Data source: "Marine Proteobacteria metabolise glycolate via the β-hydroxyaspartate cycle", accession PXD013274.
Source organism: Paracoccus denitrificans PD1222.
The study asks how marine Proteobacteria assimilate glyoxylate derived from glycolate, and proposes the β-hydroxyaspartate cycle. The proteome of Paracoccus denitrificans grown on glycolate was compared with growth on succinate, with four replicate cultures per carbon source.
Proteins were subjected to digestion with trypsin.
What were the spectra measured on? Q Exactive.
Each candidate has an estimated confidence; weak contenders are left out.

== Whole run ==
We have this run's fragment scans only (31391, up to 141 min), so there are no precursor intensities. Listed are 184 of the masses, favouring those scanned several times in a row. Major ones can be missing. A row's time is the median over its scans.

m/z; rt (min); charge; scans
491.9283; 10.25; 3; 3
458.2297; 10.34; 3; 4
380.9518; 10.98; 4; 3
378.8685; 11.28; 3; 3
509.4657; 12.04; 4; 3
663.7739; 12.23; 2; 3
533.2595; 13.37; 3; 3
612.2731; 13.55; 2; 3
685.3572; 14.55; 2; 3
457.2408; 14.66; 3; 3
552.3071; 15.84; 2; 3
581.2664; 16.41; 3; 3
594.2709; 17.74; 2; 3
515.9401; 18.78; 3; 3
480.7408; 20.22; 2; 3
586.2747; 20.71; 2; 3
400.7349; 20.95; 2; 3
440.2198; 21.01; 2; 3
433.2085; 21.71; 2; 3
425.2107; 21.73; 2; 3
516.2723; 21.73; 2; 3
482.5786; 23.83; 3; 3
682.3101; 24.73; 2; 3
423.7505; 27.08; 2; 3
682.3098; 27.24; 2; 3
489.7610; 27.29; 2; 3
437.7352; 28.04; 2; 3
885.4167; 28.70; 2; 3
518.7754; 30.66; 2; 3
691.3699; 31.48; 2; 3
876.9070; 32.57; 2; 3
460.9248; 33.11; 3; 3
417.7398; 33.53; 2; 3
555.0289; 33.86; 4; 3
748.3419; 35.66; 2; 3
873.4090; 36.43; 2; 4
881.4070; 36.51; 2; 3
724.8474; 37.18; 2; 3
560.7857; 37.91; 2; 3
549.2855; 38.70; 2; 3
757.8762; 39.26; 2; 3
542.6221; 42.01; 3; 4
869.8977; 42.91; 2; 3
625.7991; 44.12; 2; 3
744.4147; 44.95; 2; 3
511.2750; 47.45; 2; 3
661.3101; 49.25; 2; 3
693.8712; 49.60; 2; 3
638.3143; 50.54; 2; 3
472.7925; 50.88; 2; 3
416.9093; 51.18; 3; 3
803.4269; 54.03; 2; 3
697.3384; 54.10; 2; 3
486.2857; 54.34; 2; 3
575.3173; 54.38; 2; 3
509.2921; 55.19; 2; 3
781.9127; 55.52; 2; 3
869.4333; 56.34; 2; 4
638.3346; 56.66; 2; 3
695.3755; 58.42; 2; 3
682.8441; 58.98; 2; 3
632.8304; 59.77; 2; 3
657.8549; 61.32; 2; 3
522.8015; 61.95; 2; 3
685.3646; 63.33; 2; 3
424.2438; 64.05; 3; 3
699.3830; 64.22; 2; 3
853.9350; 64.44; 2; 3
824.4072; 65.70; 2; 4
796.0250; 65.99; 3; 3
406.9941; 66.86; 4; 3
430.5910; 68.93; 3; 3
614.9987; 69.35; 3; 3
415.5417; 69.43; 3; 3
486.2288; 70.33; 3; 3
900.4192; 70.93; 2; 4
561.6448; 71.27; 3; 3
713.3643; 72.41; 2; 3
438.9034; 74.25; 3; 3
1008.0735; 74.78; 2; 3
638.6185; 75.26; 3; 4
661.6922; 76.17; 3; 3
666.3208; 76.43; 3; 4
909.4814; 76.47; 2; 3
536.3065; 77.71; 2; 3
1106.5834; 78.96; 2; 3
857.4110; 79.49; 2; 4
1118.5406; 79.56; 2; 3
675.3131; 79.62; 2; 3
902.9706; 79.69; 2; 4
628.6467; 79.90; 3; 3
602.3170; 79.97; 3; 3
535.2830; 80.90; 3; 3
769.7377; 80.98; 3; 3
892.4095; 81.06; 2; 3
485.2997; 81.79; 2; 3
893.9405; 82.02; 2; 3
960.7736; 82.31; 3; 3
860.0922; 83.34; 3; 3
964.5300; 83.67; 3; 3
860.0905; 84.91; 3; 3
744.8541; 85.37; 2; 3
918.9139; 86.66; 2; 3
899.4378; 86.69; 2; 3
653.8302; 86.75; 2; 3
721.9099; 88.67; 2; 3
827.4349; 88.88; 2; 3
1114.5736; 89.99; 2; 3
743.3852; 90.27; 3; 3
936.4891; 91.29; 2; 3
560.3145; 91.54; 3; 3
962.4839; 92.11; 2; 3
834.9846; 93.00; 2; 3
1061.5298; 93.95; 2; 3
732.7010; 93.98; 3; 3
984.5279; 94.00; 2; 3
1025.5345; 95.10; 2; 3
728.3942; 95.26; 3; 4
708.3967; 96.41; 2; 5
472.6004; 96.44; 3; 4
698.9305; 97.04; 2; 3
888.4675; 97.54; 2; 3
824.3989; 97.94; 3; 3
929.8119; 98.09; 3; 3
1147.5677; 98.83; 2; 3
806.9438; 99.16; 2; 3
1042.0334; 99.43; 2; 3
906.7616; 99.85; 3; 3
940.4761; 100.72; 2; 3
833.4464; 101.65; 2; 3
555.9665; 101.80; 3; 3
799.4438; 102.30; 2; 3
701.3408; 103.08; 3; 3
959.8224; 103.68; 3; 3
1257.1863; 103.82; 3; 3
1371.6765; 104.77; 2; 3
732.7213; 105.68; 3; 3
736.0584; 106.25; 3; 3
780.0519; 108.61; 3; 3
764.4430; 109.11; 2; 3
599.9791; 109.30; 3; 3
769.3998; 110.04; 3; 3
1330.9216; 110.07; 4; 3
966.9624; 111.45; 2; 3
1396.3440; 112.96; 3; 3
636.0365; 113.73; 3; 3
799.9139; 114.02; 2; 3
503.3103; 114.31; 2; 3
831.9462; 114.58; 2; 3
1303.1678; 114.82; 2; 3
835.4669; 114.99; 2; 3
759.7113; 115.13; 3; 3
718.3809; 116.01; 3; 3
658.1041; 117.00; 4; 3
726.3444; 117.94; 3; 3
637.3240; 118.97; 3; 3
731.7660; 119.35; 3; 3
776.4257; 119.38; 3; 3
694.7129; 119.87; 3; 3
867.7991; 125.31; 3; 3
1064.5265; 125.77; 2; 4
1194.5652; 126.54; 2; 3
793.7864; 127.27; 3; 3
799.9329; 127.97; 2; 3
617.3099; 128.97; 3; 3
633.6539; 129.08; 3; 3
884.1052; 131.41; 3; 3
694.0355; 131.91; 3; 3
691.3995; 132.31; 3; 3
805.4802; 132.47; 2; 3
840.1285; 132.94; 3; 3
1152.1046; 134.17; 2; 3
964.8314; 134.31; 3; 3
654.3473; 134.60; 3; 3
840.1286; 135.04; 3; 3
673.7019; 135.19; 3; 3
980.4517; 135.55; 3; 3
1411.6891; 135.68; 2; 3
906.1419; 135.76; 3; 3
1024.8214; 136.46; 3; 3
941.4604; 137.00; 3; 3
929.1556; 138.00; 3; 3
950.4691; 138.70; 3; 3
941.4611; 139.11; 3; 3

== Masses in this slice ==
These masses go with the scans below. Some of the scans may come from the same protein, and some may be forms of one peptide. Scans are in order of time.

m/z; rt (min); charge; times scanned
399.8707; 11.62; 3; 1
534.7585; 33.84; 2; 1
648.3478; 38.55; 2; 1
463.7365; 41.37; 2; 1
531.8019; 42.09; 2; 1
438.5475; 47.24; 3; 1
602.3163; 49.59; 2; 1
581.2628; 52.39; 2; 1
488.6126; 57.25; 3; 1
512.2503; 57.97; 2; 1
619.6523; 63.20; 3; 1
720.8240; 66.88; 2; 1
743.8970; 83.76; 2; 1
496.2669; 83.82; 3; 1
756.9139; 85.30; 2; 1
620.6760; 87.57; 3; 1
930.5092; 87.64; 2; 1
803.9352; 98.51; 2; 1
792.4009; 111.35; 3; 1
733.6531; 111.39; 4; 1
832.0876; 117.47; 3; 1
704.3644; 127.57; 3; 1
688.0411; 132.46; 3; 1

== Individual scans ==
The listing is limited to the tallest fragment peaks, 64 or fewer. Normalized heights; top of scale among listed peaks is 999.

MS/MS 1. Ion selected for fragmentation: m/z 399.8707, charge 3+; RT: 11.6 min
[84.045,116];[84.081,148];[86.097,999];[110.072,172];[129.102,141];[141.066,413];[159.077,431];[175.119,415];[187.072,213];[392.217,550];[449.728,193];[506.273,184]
Ion assignments: 175.119 (y1 +R), 392.217 (y6++), 449.728 (y7++ +D), 506.273 (y8++ +I), 187.072 (b2 +GE), 159.077 (a2), 84.045 (E-H2O immonium), 86.097 (L/I immonium), 110.072 (H immonium)
Possible identities:
- GEIDHDSLRR	high

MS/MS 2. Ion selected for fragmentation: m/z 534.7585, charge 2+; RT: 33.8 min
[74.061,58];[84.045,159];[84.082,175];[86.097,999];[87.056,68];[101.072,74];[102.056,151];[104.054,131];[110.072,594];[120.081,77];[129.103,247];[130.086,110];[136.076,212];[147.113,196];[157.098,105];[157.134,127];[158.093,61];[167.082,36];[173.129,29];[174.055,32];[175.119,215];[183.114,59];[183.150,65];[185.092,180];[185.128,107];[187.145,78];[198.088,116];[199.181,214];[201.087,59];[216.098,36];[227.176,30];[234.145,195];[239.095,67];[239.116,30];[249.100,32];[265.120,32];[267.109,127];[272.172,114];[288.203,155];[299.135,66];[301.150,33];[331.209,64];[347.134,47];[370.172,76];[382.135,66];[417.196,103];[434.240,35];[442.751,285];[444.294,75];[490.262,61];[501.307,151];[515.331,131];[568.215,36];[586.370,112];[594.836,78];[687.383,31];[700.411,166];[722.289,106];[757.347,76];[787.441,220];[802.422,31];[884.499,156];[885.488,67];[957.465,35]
Ion assignments: 147.113 (y1 +K), 234.145 (y2 +S), 501.307 (y5 +PGL), 687.383 (y6 +W), 267.109 (b2 +HE), 382.135 (b3 +D), 568.215 (b4 +W), 722.289 (b6 +PG), 129.103 (y1-H2O), 130.086 (y1-NH3), 249.100 (b2-H2O), 239.116 (a2), 84.045 (E-H2O immonium), 84.082 (K-NH3 immonium), 86.097 (L/I immonium), 102.056 (E immonium), 110.072 (H immonium)
Possible identities:
- HEDWPGLSK	very high

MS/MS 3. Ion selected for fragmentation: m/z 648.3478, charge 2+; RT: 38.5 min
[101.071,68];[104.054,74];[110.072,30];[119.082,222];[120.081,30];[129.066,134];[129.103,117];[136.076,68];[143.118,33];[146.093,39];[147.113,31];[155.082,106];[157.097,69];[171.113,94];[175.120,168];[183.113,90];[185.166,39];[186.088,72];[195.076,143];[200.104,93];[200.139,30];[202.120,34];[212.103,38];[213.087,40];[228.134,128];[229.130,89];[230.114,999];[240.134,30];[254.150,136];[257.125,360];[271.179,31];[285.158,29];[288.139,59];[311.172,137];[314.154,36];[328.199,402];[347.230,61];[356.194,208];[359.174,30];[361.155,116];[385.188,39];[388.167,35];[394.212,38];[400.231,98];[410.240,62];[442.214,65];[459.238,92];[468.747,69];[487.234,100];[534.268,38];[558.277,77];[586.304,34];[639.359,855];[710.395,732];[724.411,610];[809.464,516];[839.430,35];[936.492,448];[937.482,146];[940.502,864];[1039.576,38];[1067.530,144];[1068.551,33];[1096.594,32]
Ion assignments: 175.120 (y1 +R), 400.231 (y4 +GPA), 639.359 (y7 +PAA), 710.395 (y8 +A), 809.464 (y9 +V), 940.502 (y10 +M), 1039.576 (y11 +V), 1096.594 (y12 +G), 129.066 (b2 +GA), 200.104 (b3 +A), 257.125 (b4 +G), 356.194 (b5 +V), 487.234 (b6 +M), 586.304 (b7 +V), 229.130 (y2-NH3), 101.071 (a2), 328.199 (a5), 459.238 (a6), 129.103 (GV-CO internal), 143.118 (VA-CO internal), 155.082 (GP internal), 157.097 (GV internal), 171.113 (VA internal), 228.134 (AGV internal), 240.134 (APA internal), 288.139 (GVM internal), 311.172 (APAA internal), 359.174 (AGVM internal), 394.212 (PAAGP internal), 104.054 (M immonium)
Possible identities:
- GAAGVMVAPAAGPAR	very high
Likely co-fragmented peptide: TQMPDPQNPIR [z=2] - 230.114 (b2), 361.155 (b3), 724.411 (y6), 936.492 (y8), 1067.530 (y9)

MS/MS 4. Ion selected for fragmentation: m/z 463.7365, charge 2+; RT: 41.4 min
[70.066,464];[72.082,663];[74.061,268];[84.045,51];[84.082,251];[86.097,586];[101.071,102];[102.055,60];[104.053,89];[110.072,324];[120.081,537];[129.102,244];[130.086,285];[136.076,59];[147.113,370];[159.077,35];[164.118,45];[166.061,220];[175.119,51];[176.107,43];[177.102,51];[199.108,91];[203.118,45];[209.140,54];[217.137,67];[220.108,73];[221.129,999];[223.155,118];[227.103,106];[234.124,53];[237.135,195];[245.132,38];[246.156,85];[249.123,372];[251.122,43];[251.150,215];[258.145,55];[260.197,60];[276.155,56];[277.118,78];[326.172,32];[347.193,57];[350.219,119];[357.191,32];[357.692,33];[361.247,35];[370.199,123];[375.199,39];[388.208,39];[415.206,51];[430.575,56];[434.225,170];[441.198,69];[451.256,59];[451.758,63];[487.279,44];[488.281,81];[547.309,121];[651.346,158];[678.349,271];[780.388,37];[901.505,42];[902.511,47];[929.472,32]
Ion assignments: 147.113 (y1 +K), 276.155 (y2 +E), 347.193 (y3 +A), 434.225 (y4 +S), 547.309 (y5 +I), 678.349 (y6 +M), 249.123 (b2 +TF), 129.102 (y1-H2O), 130.086 (y1-NH3), 258.145 (y2-H2O), 74.061 (a1), 221.129 (a2), 159.077 (SA internal), 217.137 (MI-CO internal), 245.132 (MI internal), 84.045 (E-H2O immonium), 84.082 (K-NH3 immonium), 86.097 (L/I immonium), 102.055 (E immonium), 104.053 (M immonium), 120.081 (F immonium)
Possible identities:
- TFMISAEK	very high

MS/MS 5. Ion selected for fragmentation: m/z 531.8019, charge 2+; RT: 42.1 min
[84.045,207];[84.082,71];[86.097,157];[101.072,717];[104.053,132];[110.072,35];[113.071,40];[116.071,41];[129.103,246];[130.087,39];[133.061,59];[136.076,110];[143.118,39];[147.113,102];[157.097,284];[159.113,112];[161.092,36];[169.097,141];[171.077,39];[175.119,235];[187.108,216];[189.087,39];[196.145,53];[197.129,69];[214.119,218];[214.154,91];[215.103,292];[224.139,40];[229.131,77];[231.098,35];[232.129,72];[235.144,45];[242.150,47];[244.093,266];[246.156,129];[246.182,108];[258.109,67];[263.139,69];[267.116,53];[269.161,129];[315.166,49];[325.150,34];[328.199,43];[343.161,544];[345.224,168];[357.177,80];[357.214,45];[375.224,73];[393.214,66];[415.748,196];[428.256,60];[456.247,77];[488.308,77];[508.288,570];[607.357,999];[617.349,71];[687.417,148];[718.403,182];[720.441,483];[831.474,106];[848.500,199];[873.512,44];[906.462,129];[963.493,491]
Ion assignments: 175.119 (y1 +R), 246.156 (y2 +A), 345.224 (y3 +V), 508.288 (y4 +Y), 607.357 (y5 +V), 720.441 (y6 +I), 848.500 (y7 +Q), 215.103 (b2 +VD), 343.161 (b3 +Q), 456.247 (b4 +I), 229.131 (y2-NH3), 328.199 (y3-NH3), 831.474 (y7-NH3), 325.150 (b3-H2O), 187.108 (a2), 315.166 (a3), 214.154 (QI-CO internal), 235.144 (VY-CO internal), 242.150 (QI internal), 244.093 (DQ internal), 263.139 (VY internal), 357.177 (DQI internal), 84.045 (Q-NH3 immonium), 86.097 (L/I immonium), 101.072 (Q immonium), 136.076 (Y immonium)
Possible identities:
- VDQIVYVAR	very high

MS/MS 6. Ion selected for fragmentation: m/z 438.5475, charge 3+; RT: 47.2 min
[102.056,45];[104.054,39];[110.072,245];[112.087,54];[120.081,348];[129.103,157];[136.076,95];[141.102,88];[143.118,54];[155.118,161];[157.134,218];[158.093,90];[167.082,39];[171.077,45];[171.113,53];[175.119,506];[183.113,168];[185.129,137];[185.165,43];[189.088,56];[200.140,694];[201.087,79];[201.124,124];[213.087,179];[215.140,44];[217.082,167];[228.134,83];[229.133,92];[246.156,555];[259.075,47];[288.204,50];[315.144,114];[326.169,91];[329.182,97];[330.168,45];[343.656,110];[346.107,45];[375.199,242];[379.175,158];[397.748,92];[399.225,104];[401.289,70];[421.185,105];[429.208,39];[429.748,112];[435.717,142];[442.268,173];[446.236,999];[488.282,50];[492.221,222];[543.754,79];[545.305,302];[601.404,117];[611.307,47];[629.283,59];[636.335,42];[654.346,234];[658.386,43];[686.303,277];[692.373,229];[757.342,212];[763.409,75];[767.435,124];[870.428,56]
Ion assignments: 175.119 (y1 +R), 421.185 (y3 +MD), 492.221 (y4 +A), 629.283 (y5 +H), 315.144 (y5++), 686.303 (y6 +G), 343.656 (y6++), 757.342 (y7 +A), 379.175 (y7++), 870.428 (y8 +L), 435.717 (y8++), 543.754 (y10++ +TD), 228.134 (b2 +NL), 329.182 (b3 +T), 158.093 (y1-NH3), 611.307 (b6-NH3), 200.140 (a2), 330.168 (LTD internal), 104.054 (M immonium), 110.072 (H immonium), 112.087 (R-NH3 immonium)
Possible identities:
- NLTDLAGHAMDR	very high
Likely co-fragmented peptide: AKEIPDLVAEAR [z=3] - 246.156 (y2), 375.199 (y3), 442.268 (b4), 446.236 (y4), 545.305 (y5), 654.346 (b6), 658.386 (y6), 767.435 (b7)

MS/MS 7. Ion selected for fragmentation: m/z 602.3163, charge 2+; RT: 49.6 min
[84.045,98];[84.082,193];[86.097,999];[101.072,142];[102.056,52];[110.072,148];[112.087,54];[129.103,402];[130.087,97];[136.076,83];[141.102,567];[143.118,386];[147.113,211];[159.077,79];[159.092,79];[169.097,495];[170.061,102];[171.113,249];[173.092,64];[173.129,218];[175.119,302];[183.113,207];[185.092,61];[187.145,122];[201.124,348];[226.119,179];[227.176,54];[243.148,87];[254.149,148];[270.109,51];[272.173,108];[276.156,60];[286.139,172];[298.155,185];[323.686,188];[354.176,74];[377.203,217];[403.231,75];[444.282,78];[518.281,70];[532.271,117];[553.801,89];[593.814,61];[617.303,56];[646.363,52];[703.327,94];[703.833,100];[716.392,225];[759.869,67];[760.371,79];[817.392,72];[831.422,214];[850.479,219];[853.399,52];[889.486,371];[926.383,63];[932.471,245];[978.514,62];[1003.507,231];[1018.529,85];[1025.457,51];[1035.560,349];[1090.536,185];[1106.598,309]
Ion assignments: 175.119 (y1 +R), 403.231 (y3 +VE), 532.271 (y4 +E), 716.392 (y6 +IA), 831.422 (y7 +D), 932.471 (y8 +T), 1003.507 (y9 +A), 1090.536 (y10 +S), 201.124 (b2 +LS), 183.113 (b2-H2O), 254.149 (b3-H2O), 173.129 (a2), 84.045 (E-H2O immonium), 86.097 (L/I immonium), 102.056 (E immonium), 112.087 (R-NH3 immonium)
Possible identities:
- LSATDIAEVER	very high

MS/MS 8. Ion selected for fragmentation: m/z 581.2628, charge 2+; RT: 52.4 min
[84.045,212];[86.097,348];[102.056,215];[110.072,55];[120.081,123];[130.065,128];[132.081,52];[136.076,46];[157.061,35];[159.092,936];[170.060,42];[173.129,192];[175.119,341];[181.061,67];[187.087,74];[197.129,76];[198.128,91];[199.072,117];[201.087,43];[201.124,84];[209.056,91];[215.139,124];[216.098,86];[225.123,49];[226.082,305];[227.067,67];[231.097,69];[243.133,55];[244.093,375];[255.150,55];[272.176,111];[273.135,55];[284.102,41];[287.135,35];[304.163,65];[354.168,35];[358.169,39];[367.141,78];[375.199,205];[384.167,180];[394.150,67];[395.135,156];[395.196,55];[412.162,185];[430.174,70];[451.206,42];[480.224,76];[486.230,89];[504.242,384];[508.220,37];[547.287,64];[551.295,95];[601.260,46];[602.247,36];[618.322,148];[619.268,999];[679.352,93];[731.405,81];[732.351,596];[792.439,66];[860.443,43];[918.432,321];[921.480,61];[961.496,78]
Ion assignments: 175.119 (y1 +R), 304.163 (y2 +E), 375.199 (y3 +A), 504.242 (y4 +E), 619.268 (y5 +D), 732.351 (y6 +L), 918.432 (y7 +W), 244.093 (b2 +EN), 430.174 (b3 +W), 287.135 (y2-NH3), 358.169 (y3-NH3), 486.230 (y4-H2O), 601.260 (y5-H2O), 602.247 (y5-NH3), 451.206 (y7-NH3++), 226.082 (b2-H2O), 227.067 (b2-NH3), 412.162 (b3-H2O), 102.056 (a1), 216.098 (a2), 201.087 (EA internal), 84.045 (E-H2O immonium), 86.097 (L/I immonium), 159.092 (W immonium)
Possible identities:
- ENWLDEAER	very high
Likely co-fragmented peptide: SLTEIASVADR [z=2] - 201.124 (b2), 547.287 (y5), 618.322 (y6), 731.405 (y7), 860.443 (y8), 961.496 (y9)

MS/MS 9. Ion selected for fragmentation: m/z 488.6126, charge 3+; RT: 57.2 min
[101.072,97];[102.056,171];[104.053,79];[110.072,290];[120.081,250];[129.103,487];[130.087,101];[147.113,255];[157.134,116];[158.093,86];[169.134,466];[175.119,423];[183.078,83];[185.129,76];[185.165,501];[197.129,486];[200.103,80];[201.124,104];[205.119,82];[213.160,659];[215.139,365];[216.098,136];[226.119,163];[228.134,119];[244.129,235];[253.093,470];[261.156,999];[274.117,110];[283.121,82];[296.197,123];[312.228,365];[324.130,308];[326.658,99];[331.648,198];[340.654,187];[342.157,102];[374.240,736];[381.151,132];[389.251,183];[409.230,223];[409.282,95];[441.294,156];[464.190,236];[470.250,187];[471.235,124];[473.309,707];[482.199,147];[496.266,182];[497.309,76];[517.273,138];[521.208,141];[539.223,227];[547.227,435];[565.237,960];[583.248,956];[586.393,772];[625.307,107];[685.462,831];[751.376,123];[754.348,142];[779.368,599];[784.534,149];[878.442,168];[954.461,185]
Ion assignments: 147.113 (y1 +K), 261.156 (y2 +N), 374.240 (y3 +I), 473.309 (y4 +V), 586.393 (y5 +L), 685.462 (y6 +V), 784.534 (y7 +V), 441.294 (y8++ +P), 253.093 (b2 +DH), 324.130 (b3 +A), 381.151 (b4 +G), 482.199 (b5 +T), 583.248 (b6 +T), 340.654 (b7++ +P), 779.368 (b8 +V), 878.442 (b9 +V), 496.266 (b10++ +L), 129.103 (y1-H2O), 130.087 (y1-NH3), 244.129 (y2-NH3), 464.190 (b5-H2O), 565.237 (b6-H2O), 283.121 (b6-H2O++), 331.648 (b7-H2O++), 751.376 (a8), 169.134 (PV-CO internal), 185.165 (VL-CO internal), 197.129 (PV internal), 213.160 (VL internal), 228.134 (IN internal), 296.197 (PVV internal), 312.228 (VVL internal), 409.282 (PVVL internal), 110.072 (H immonium)
Possible identities:
- DHAGTTPVVLVINK	very high
Likely co-fragmented peptide: ELIAQGFHVTVEESPHR [z=4] - 175.119 (y1), 409.230 (y3), 625.307 (y5), 754.348 (y6), 954.461 (y8)

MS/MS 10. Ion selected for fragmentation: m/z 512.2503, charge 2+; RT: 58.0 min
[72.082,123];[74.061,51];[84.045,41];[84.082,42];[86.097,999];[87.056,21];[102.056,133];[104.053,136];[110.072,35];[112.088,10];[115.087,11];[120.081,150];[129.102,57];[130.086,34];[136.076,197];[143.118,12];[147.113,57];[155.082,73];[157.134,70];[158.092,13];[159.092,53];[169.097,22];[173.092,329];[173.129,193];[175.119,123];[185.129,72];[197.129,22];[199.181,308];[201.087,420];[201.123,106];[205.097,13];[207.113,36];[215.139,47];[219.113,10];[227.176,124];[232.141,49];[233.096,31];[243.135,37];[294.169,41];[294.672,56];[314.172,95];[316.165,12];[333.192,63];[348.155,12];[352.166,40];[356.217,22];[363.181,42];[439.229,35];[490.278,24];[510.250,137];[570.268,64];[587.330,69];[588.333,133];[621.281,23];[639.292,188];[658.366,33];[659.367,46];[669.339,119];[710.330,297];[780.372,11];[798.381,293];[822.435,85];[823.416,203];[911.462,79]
Ion assignments: 175.119 (y1 +R), 232.141 (y2 +G), 363.181 (y3 +M), 510.250 (y4 +F), 639.292 (y5 +E), 710.330 (y6 +A), 823.416 (y7 +L), 201.087 (b2 +AE), 314.172 (b3 +L), 158.092 (y1-NH3), 621.281 (y5-H2O), 173.092 (a2), 157.134 (LA-CO internal), 185.129 (LA internal), 215.139 (EL-CO internal), 243.135 (EL internal), 348.155 (AEF internal), 84.045 (E-H2O immonium), 86.097 (L/I immonium), 102.056 (E immonium), 104.053 (M immonium), 112.088 (R-NH3 immonium), 120.081 (F immonium)
Possible identities:
- AELAEFMGR	very high

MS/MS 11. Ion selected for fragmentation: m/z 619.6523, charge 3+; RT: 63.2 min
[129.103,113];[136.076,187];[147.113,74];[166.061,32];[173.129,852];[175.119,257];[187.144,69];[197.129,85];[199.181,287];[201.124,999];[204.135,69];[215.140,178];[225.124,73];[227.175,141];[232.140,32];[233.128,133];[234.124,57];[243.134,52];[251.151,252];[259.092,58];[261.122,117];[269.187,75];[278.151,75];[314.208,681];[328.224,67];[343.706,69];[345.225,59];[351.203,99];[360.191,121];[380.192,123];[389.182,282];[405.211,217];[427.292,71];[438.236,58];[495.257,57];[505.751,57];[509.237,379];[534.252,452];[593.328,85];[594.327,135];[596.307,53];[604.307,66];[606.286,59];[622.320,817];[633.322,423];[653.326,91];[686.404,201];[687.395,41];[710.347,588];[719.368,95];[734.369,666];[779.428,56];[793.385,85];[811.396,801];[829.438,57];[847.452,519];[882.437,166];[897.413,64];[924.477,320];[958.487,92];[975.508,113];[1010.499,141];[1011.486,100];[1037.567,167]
Ion assignments: 175.119 (y1 +R), 405.211 (y3 +TE), 534.252 (y4 +E), 633.322 (y5 +V), 734.369 (y6 +T), 847.452 (y7 +L), 975.508 (y8 +Q), 251.151 (b2 +LH), 380.192 (b3 +E), 509.237 (b4 +E), 622.320 (b5 +I), 719.368 (b6 +P), 360.191 (b6++), 882.437 (b7 +Y), 1010.499 (b8 +Q), 505.751 (b8++), 829.438 (y7-H2O), 958.487 (y8-NH3), 604.307 (b5-H2O), 594.327 (a5), 314.208 (LTV internal), 389.182 (PYQ internal), 136.076 (Y immonium)
Possible identities:
- LHEEIPYQLTVETER	very high

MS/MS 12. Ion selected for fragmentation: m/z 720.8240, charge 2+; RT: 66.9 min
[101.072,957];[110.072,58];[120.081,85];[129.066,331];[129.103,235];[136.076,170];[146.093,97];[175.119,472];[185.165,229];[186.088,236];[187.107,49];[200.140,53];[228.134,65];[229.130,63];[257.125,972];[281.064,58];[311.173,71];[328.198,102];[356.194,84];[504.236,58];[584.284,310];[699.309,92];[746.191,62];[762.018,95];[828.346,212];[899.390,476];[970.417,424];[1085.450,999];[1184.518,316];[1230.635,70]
Ion assignments: 175.119 (y1 +R), 584.284 (y4 +FFD), 699.309 (y5 +D), 828.346 (y6 +E), 899.390 (y7 +A), 970.417 (y8 +A), 1085.450 (y9 +D), 1184.518 (y10 +V), 129.066 (b2 +AG), 257.125 (b3 +Q), 356.194 (b4 +V), 101.072 (a2), 229.130 (a3), 328.198 (a4), 186.088 (GQ internal), 200.140 (QV-CO internal), 228.134 (QV internal), 120.081 (F immonium)
Possible identities:
- AGQVDAAEDFFDR	very high

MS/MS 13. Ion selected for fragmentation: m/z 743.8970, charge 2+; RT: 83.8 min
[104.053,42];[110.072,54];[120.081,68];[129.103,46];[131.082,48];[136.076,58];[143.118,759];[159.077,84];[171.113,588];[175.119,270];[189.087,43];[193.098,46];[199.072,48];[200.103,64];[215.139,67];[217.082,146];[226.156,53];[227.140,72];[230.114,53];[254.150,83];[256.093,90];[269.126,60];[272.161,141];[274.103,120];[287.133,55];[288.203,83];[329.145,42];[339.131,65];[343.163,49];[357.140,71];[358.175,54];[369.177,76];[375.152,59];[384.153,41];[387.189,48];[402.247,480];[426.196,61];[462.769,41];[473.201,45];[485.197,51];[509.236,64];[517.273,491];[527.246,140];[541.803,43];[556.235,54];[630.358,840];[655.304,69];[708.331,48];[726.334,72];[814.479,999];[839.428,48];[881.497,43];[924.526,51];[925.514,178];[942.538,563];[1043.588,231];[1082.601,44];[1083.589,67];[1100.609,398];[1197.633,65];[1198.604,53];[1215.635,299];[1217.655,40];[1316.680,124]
Ion assignments: 175.119 (y1 +R), 288.203 (y2 +L), 402.247 (y3 +N), 517.273 (y4 +D), 630.358 (y5 +I), 814.479 (y7 +AI), 942.538 (y8 +Q), 1043.588 (y9 +T), 1100.609 (y10 +G), 1215.635 (y11 +D), 1316.680 (y12 +T), 171.113 (b2 +GL), 272.161 (b3 +T), 387.189 (b4 +D), 924.526 (y8-H2O), 925.514 (y8-NH3), 462.769 (y8-H2O++), 1082.601 (y10-H2O), 1083.589 (y10-NH3), 541.803 (y10-H2O++), 1197.633 (y11-H2O), 1198.604 (y11-NH3), 254.150 (b3-H2O), 369.177 (b4-H2O), 426.196 (b5-H2O), 527.246 (b6-H2O), 655.304 (b7-H2O), 839.428 (b9-H2O), 143.118 (a2), 131.082 (GT-CO internal), 159.077 (GT internal), 189.087 (TD-CO internal), 199.072 (TD-H2O internal), 200.103 (QA internal), 215.139 (LT internal), 217.082 (TD internal), 230.114 (TQ internal), 256.093 (TDG-H2O internal), 269.126 (GTQ-H2O internal), 274.103 (TDG internal), 287.133 (GTQ internal), 343.163 (IDN internal), 358.175 (GTQA internal), 375.152 (TDGT internal)
Possible identities:
- GLTDGTQAIIDNLR	very high

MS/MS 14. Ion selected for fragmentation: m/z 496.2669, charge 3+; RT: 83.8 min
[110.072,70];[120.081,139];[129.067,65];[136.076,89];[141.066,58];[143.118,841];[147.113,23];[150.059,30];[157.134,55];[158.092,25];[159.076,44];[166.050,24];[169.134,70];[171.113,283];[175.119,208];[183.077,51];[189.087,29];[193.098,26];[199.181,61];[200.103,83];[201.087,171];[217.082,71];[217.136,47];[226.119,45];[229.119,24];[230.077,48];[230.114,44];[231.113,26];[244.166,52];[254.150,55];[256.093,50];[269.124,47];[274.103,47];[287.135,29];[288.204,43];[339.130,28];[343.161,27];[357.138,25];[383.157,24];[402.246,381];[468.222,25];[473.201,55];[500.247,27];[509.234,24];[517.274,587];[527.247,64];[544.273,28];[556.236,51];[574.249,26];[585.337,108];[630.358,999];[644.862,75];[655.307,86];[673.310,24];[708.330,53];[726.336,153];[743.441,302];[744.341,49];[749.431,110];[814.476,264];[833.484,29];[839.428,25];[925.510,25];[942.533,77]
Same neutral mass as scan 13, at another charge and at about the same time. Shared peaks include scan 13's b2, y1, y2, y3, y4, y5, y7 and y8.
Ion assignments: 175.119 (y1 +R), 288.204 (y2 +L), 402.246 (y3 +N), 517.274 (y4 +D), 630.358 (y5 +I), 743.441 (y6 +I), 814.476 (y7 +A), 942.533 (y8 +Q), 171.113 (b2 +GL), 673.310 (b7), 158.092 (y1-NH3), 500.247 (y4-NH3), 925.510 (y8-NH3), 254.150 (b3-H2O), 527.247 (b6-H2O), 655.307 (b7-H2O), 726.336 (b8-H2O), 839.428 (b9-H2O), 143.118 (a2), 244.166 (a3), 141.066 (GT-H2O internal), 159.076 (GT internal), 189.087 (TD-CO internal), 200.103 (QA internal), 217.082 (TD internal), 229.119 (ID internal), 230.077 (DN internal), 230.114 (TQ internal), 256.093 (TDG-H2O internal), 269.124 (GTQ-H2O internal), 274.103 (TDG internal), 287.135 (GTQ internal), 343.161 (IDN internal)
Possible identities:
- GLTDGTQAIIDNLR	very high

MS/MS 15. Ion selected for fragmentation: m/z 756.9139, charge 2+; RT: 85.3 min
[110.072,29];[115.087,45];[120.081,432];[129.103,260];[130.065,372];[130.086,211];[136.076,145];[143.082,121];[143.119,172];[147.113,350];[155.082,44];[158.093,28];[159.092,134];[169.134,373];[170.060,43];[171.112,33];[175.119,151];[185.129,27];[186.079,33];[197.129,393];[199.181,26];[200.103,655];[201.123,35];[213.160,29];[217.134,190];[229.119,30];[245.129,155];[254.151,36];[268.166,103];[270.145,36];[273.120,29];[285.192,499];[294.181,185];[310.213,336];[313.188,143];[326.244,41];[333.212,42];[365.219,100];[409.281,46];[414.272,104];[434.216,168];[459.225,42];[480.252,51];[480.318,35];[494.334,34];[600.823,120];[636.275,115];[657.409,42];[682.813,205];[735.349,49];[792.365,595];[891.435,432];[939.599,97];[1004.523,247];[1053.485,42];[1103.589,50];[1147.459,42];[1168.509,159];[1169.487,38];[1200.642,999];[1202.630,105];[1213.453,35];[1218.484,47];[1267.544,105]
Ion assignments: 175.119 (y1 +R), 434.216 (y4 +AGM), 636.275 (y6 +SD), 735.349 (y7 +V), 792.365 (y8 +G), 891.435 (y9 +V), 1004.523 (y10 +I), 1103.589 (y11 +V), 1200.642 (y12 +P), 600.823 (y12++), 143.082 (b2 +AA), 200.103 (b3 +G), 313.188 (b4 +L), 158.093 (y1-NH3), 115.087 (a2), 285.192 (a4), 268.166 (GLP internal), 310.213 (LPV internal), 409.281 (PVIV internal)
Possible identities:
- AAGLPVIVGVSDAGMR	very high

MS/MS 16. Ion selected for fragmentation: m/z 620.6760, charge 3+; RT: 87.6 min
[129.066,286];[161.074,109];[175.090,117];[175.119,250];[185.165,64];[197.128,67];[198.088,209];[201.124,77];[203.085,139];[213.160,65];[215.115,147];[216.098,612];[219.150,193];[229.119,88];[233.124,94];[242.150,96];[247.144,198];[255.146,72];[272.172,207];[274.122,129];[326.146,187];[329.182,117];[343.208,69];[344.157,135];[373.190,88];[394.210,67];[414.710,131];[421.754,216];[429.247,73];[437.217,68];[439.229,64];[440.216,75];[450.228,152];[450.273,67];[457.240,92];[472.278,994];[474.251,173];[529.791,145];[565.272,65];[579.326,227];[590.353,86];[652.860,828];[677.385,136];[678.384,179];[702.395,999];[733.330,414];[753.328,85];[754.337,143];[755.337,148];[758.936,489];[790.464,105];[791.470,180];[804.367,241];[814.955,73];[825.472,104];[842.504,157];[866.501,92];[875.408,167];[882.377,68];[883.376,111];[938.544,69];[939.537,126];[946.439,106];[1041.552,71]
Ion assignments: 175.119 (y1 +R), 272.172 (y2 +P), 842.504 (y7), 421.754 (y7++), 472.278 (y8++ +T), 529.791 (y9++ +D), 579.326 (y10++ +V), 652.860 (y11++ +F), 702.395 (y12++ +V), 758.936 (y13++ +I), 129.066 (b2 +GA), 216.098 (b3 +S), 344.157 (b4 +Q), 457.240 (b5 +I), 255.146 (y2-NH3), 825.472 (y7-NH3), 1041.552 (y9-NH3), 198.088 (b3-H2O), 326.146 (b4-H2O), 439.229 (b5-H2O), 440.216 (b5-NH3), 429.247 (a5), 185.165 (IV-CO internal), 213.160 (IV internal), 219.150 (VF-CO internal), 242.150 (QI internal), 247.144 (VF internal), 329.182 (SQI internal)
Possible identities:
- GASQIVFVDTPGIFRPR	very high
Likely co-fragmented peptide: MAAVMAGLTAAAAGSDMAPR [z=3] - 203.085 (b2), 274.122 (b3), 343.208 (y3), 373.190 (b4), 474.251 (y4), 733.330 (y7), 804.367 (y8), 875.408 (y9), 946.439 (y10)

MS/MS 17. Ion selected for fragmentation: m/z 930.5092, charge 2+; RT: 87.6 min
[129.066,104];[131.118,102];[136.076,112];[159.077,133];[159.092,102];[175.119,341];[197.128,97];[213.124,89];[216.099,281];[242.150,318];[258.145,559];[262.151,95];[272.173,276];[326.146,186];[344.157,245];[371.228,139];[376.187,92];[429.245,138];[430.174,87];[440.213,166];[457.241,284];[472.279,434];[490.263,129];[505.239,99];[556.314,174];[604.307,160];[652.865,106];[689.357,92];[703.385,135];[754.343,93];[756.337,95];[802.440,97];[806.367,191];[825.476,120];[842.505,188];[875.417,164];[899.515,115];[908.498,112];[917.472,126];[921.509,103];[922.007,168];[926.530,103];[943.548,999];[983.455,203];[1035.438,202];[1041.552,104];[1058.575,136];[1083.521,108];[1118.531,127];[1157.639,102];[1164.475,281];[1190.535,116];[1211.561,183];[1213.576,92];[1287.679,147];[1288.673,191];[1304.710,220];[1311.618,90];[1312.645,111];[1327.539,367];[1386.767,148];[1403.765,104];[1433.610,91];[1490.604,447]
The same neutral mass as scan 16, at another charge and at about the same time. The peaks in common include scan 16's b3, b4, b5, y1, y2, y7, y8++ and y11++.
Ion assignments: 175.119 (y1 +R), 272.173 (y2 +P), 842.505 (y7), 943.548 (y8 +T), 472.279 (y8++), 1058.575 (y9 +D), 1157.639 (y10 +V), 1304.710 (y11 +F), 652.865 (y11++), 1403.765 (y12 +V), 129.066 (b2 +GA), 216.099 (b3 +S), 344.157 (b4 +Q), 457.241 (b5 +I), 556.314 (b6 +V), 703.385 (b7 +F), 802.440 (b8 +V), 917.472 (b9 +D), 825.476 (y7-NH3), 926.530 (y8-NH3), 1041.552 (y9-NH3), 1287.679 (y11-NH3), 1386.767 (y12-NH3), 326.146 (b4-H2O), 440.213 (b5-NH3), 429.245 (a5), 921.509 (prec-H2O++), 922.007 (prec-NH3++), 159.077 (AS internal), 242.150 (QI internal), 1288.673 (y11-NH3 iso1)
Possible identities:
- GASQIVFVDTPGIFRPR	very high

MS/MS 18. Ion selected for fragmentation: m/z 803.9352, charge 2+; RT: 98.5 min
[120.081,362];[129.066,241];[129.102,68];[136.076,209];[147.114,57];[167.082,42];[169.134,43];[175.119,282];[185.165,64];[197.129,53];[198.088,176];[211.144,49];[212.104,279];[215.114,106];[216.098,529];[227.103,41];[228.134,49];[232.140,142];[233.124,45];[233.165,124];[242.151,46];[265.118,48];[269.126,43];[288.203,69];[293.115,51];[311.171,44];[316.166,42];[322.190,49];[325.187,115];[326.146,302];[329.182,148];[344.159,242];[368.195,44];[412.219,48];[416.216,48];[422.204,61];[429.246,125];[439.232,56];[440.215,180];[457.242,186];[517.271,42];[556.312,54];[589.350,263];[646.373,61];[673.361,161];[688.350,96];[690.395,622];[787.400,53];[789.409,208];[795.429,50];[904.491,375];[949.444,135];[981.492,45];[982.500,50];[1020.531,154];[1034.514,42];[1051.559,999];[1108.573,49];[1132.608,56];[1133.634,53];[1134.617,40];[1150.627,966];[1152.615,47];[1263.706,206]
Against scan 17, this peptide measures about 253.15 Da lighter. Shared peaks include that scan's b2, b3, b4, b5, b6 and y1. Moved by the same mass: scan 17's y7 to 589.350 (y5 here), y8 to 690.395 (y6 here), y10 to 904.491 (y8 here), y11 to 1051.559 (y9 here), y12 to 1150.627 (y10 here).
Ion assignments: 175.119 (y1 +R), 322.190 (y2 +F), 589.350 (y5 +PGI), 690.395 (y6 +T), 904.491 (y8 +VD), 1051.559 (y9 +F), 1150.627 (y10 +V), 1263.706 (y11 +I), 129.066 (b2 +GA), 216.098 (b3 +S), 344.159 (b4 +Q), 457.242 (b5 +I), 556.312 (b6 +V), 1132.608 (y10-H2O), 198.088 (b3-H2O), 326.146 (b4-H2O), 439.232 (b5-H2O), 440.215 (b5-NH3), 429.246 (a5), 795.429 (prec-NH3++), 242.151 (QI internal), 311.171 (SQI-H2O internal), 329.182 (SQI internal), 120.081 (F immonium)
Possible identities:
- GASQIVFVDTPGIFR	very high

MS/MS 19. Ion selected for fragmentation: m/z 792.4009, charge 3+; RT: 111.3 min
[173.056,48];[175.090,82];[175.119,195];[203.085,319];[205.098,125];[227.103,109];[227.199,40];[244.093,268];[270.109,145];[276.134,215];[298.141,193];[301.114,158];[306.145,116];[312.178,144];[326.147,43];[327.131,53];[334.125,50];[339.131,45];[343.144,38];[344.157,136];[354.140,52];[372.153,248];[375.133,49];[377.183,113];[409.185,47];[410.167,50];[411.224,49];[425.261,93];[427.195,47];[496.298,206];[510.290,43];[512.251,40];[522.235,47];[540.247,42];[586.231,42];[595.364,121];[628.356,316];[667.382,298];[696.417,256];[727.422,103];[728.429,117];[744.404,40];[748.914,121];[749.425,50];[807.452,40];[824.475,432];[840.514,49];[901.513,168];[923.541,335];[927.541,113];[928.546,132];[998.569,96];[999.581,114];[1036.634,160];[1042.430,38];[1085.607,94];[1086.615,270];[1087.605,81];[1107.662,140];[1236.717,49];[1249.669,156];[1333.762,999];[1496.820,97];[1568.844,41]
Ion assignments: 175.119 (y1 +R), 312.178 (y2 +H), 425.261 (y3 +L), 496.298 (y4 +A), 595.364 (y5 +V), 696.417 (y6 +T), 824.475 (y7 +Q), 923.541 (y8 +V), 1036.634 (y9 +L), 1107.662 (y10 +A), 1236.717 (y11 +E), 1333.762 (y12 +P), 667.382 (y12++), 1496.820 (y13 +Y), 748.914 (y13++), 244.093 (b3 +GAD), 301.114 (b4 +G), 372.153 (b5 +A), 1042.430 (b11), 807.452 (y7-NH3), 354.140 (b5-H2O), 586.231 (b7-H2O), 344.157 (a5), 173.056 (DG internal), 175.090 (AM-CO internal), 203.085 (AM internal), 205.098 (GF internal), 227.103 (PE internal), 276.134 (GFA internal), 298.141 (PEA internal), 306.145 (TGF internal), 375.133 (DGAM internal), 377.183 (TGFA internal), 411.224 (PEAL internal), 510.290 (PEALV internal)
Possible identities:
- GADGAMTGFAYPEALVQTVALHR	very high

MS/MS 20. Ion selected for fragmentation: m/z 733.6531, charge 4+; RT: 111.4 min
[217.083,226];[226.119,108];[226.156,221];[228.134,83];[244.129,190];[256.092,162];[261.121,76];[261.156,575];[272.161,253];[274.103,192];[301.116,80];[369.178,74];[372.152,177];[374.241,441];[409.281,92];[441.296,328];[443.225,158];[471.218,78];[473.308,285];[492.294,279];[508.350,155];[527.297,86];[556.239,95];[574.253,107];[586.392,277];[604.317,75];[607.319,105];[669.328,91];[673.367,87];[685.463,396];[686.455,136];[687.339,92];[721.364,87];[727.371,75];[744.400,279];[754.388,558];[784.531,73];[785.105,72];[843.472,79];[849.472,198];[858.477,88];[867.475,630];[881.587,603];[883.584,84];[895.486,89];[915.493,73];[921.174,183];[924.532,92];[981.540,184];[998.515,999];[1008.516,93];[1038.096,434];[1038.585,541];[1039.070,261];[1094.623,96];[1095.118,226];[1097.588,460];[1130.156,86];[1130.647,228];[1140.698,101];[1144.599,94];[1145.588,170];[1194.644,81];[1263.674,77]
Against scan 9, the neutral mass is about 1467.77 Da heavier. Shared peaks include scan 9's y2, y3, y4, y5, y6, y7 and y8++.
Ion assignments: 261.156 (y2 +NK), 374.241 (y3 +I), 473.308 (y4 +V), 586.392 (y5 +L), 685.463 (y6 +V), 784.531 (y7 +V), 881.587 (y8 +P), 441.296 (y8++), 1140.698 (y11 +GTT), 981.540 (y18++), 1038.096 (y19++ +I), 1094.623 (y20++ +I), 1130.156 (y21++ +A), 921.174 (y26+++), 272.161 (b3 +GLT), 244.129 (y2-NH3), 369.178 (b4-H2O), 256.092 (TDG-H2O internal), 274.103 (TDG internal), 409.281 (PVVL internal), 508.350 (PVVLV internal), 1095.118 (y20++ iso1)
Possible identities:
- GLTDGTQAIIDNLRDHAGTTPVVLVINK	very high

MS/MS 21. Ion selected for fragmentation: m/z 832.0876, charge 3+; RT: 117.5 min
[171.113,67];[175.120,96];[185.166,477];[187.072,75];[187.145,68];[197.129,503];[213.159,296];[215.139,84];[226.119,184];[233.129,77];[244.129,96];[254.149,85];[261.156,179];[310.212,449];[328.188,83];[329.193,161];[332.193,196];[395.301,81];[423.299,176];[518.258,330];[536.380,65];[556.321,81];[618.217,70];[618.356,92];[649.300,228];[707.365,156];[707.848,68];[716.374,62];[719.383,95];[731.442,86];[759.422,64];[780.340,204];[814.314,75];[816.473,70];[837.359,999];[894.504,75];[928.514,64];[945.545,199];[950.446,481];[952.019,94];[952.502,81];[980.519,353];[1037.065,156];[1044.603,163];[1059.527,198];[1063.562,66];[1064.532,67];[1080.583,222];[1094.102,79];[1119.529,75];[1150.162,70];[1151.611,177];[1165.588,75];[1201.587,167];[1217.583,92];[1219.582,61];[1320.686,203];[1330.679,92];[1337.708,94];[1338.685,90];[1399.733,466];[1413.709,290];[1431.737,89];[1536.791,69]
Ion assignments: 261.156 (y2 +NK), 332.193 (y3 +A), 518.258 (y5 +GE), 649.300 (y6 +M), 780.340 (y7 +M), 837.359 (y8 +G), 950.446 (y9 +L), 213.159 (b2 +LV), 328.188 (b3 +D), 1059.527 (b10), 1217.583 (b12 +TG), 1330.679 (b13 +L), 1431.737 (b14 +T), 716.374 (b14++), 244.129 (y2-NH3), 1413.709 (b14-H2O), 707.365 (b14-H2O++), 185.166 (a2), 171.113 (GL internal), 187.072 (GE internal), 187.145 (LT-CO internal), 197.129 (LT-H2O internal), 215.139 (LT internal)
Possible identities:
- LVDFYAGHGVTGLTILGMMGEANK	very high

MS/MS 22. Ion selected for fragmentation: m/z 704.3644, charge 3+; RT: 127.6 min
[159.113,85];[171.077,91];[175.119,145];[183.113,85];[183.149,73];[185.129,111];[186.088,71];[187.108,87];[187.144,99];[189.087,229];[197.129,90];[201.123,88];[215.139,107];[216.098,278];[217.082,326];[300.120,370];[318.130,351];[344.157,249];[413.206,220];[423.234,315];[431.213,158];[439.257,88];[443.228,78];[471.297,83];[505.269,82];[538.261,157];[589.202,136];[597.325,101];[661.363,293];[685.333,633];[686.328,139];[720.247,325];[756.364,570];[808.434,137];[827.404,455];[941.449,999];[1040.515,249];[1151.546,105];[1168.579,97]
Ion assignments: 175.119 (y1 +R), 423.234 (y3 +FT), 538.261 (y4 +D), 685.333 (y5 +F), 756.364 (y6 +A), 827.404 (y7 +A), 941.449 (y8 +N), 1040.515 (y9 +V), 1168.579 (y10 +Q), 217.082 (b2 +SE), 318.130 (b3 +T), 431.213 (b4 +L), 1151.546 (y10-NH3), 300.120 (b3-H2O), 413.206 (b4-H2O), 597.325 (b6-H2O), 189.087 (a2), 183.113 (LS-H2O internal), 185.129 (LA internal), 186.088 (NA internal), 187.144 (TL-CO internal), 197.129 (TL-H2O internal), 201.123 (LS internal), 215.139 (TL internal), 216.098 (SQ internal), 344.157 (SQQ internal), 443.228 (SQQV internal)
Possible identities:
- SETLLALSQQVNAAFDFTR	very high

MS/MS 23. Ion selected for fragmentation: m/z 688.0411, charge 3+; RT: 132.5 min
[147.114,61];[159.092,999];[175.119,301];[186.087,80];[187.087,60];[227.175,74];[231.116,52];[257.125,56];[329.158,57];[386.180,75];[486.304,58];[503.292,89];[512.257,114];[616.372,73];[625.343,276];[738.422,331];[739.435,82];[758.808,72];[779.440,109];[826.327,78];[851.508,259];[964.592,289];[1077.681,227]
Ion assignments: 175.119 (y1 +R), 512.257 (y4 +EAH), 625.343 (y5 +I), 738.422 (y6 +L), 851.508 (y7 +L), 964.592 (y8 +L), 1077.681 (y9 +I), 739.435 (y13++), 329.158 (b3 +AAW), 386.180 (b4 +G), 186.087 (GGA internal), 227.175 (IL internal), 257.125 (GGAA internal), 159.092 (W immonium)
Possible identities:
- AAWGGAADADVILLLIEAHR	very high

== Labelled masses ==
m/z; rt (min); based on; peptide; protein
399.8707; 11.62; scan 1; GEIDHDSLRR; Dihydrodipicolinate synthetase (A1B7K1)
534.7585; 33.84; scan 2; HEDWPGLSK; Dihydrodipicolinate synthetase (A1B7K1)
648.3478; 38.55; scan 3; GAAGVMVAPAAGPAR; Dihydrodipicolinate synthetase (A1B7K1)
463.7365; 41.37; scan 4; TFMISAEK; era
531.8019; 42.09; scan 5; VDQIVYVAR; era
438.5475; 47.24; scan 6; NLTDLAGHAMDR; Dihydrodipicolinate synthetase (A1B7K1)
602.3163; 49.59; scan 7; LSATDIAEVER; Dihydrodipicolinate synthetase (A1B7K1)
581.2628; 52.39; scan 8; ENWLDEAER; era
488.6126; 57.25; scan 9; DHAGTTPVVLVINK; era
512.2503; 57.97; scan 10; AELAEFMGR; era
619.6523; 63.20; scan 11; LHEEIPYQLTVETER; era
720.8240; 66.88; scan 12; AGQVDAAEDFFDR; Dihydrodipicolinate synthetase (A1B7K1)
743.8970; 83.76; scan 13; GLTDGTQAIIDNLR; era
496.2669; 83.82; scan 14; GLTDGTQAIIDNLR; era
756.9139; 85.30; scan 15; AAGLPVIVGVSDAGMR; Dihydrodipicolinate synthetase (A1B7K1)
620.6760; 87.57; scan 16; GASQIVFVDTPGIFRPR; era
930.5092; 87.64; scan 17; GASQIVFVDTPGIFRPR; era
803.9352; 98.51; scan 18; GASQIVFVDTPGIFR; era
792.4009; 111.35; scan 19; GADGAMTGFAYPEALVQTVALHR; Dihydrodipicolinate synthetase (A1B7K1)
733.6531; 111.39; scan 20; GLTDGTQAIIDNLRDHAGTTPVVLVINK; era
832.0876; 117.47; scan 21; LVDFYAGHGVTGLTILGMMGEANK; Dihydrodipicolinate synthetase (A1B7K1)
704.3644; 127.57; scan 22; SETLLALSQQVNAAFDFTR; era
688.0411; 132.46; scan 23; AAWGGAADADVILLLIEAHR; era

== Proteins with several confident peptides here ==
- Scans 1, 2, 3, 6, 7, 12, 15, 19 and 21: 9 peptides of Dihydrodipicolinate synthetase (Pden_3424, A1B7K1). These scans cover residues 24-57, 74-116, 170-178, 212-247 and 287-297 of its 308 residues.
- Scans 4, 5, 8, 9, 10, 11, 13, 14, 16, 17, 18, 20, 22 and 23: 12 peptides of GTPase Era (era, A1AZ38). These scans cover residues 52-68, 78-125, 131-157, 205-219, 230-238, 262-270 and 282-290 of its 303 residues.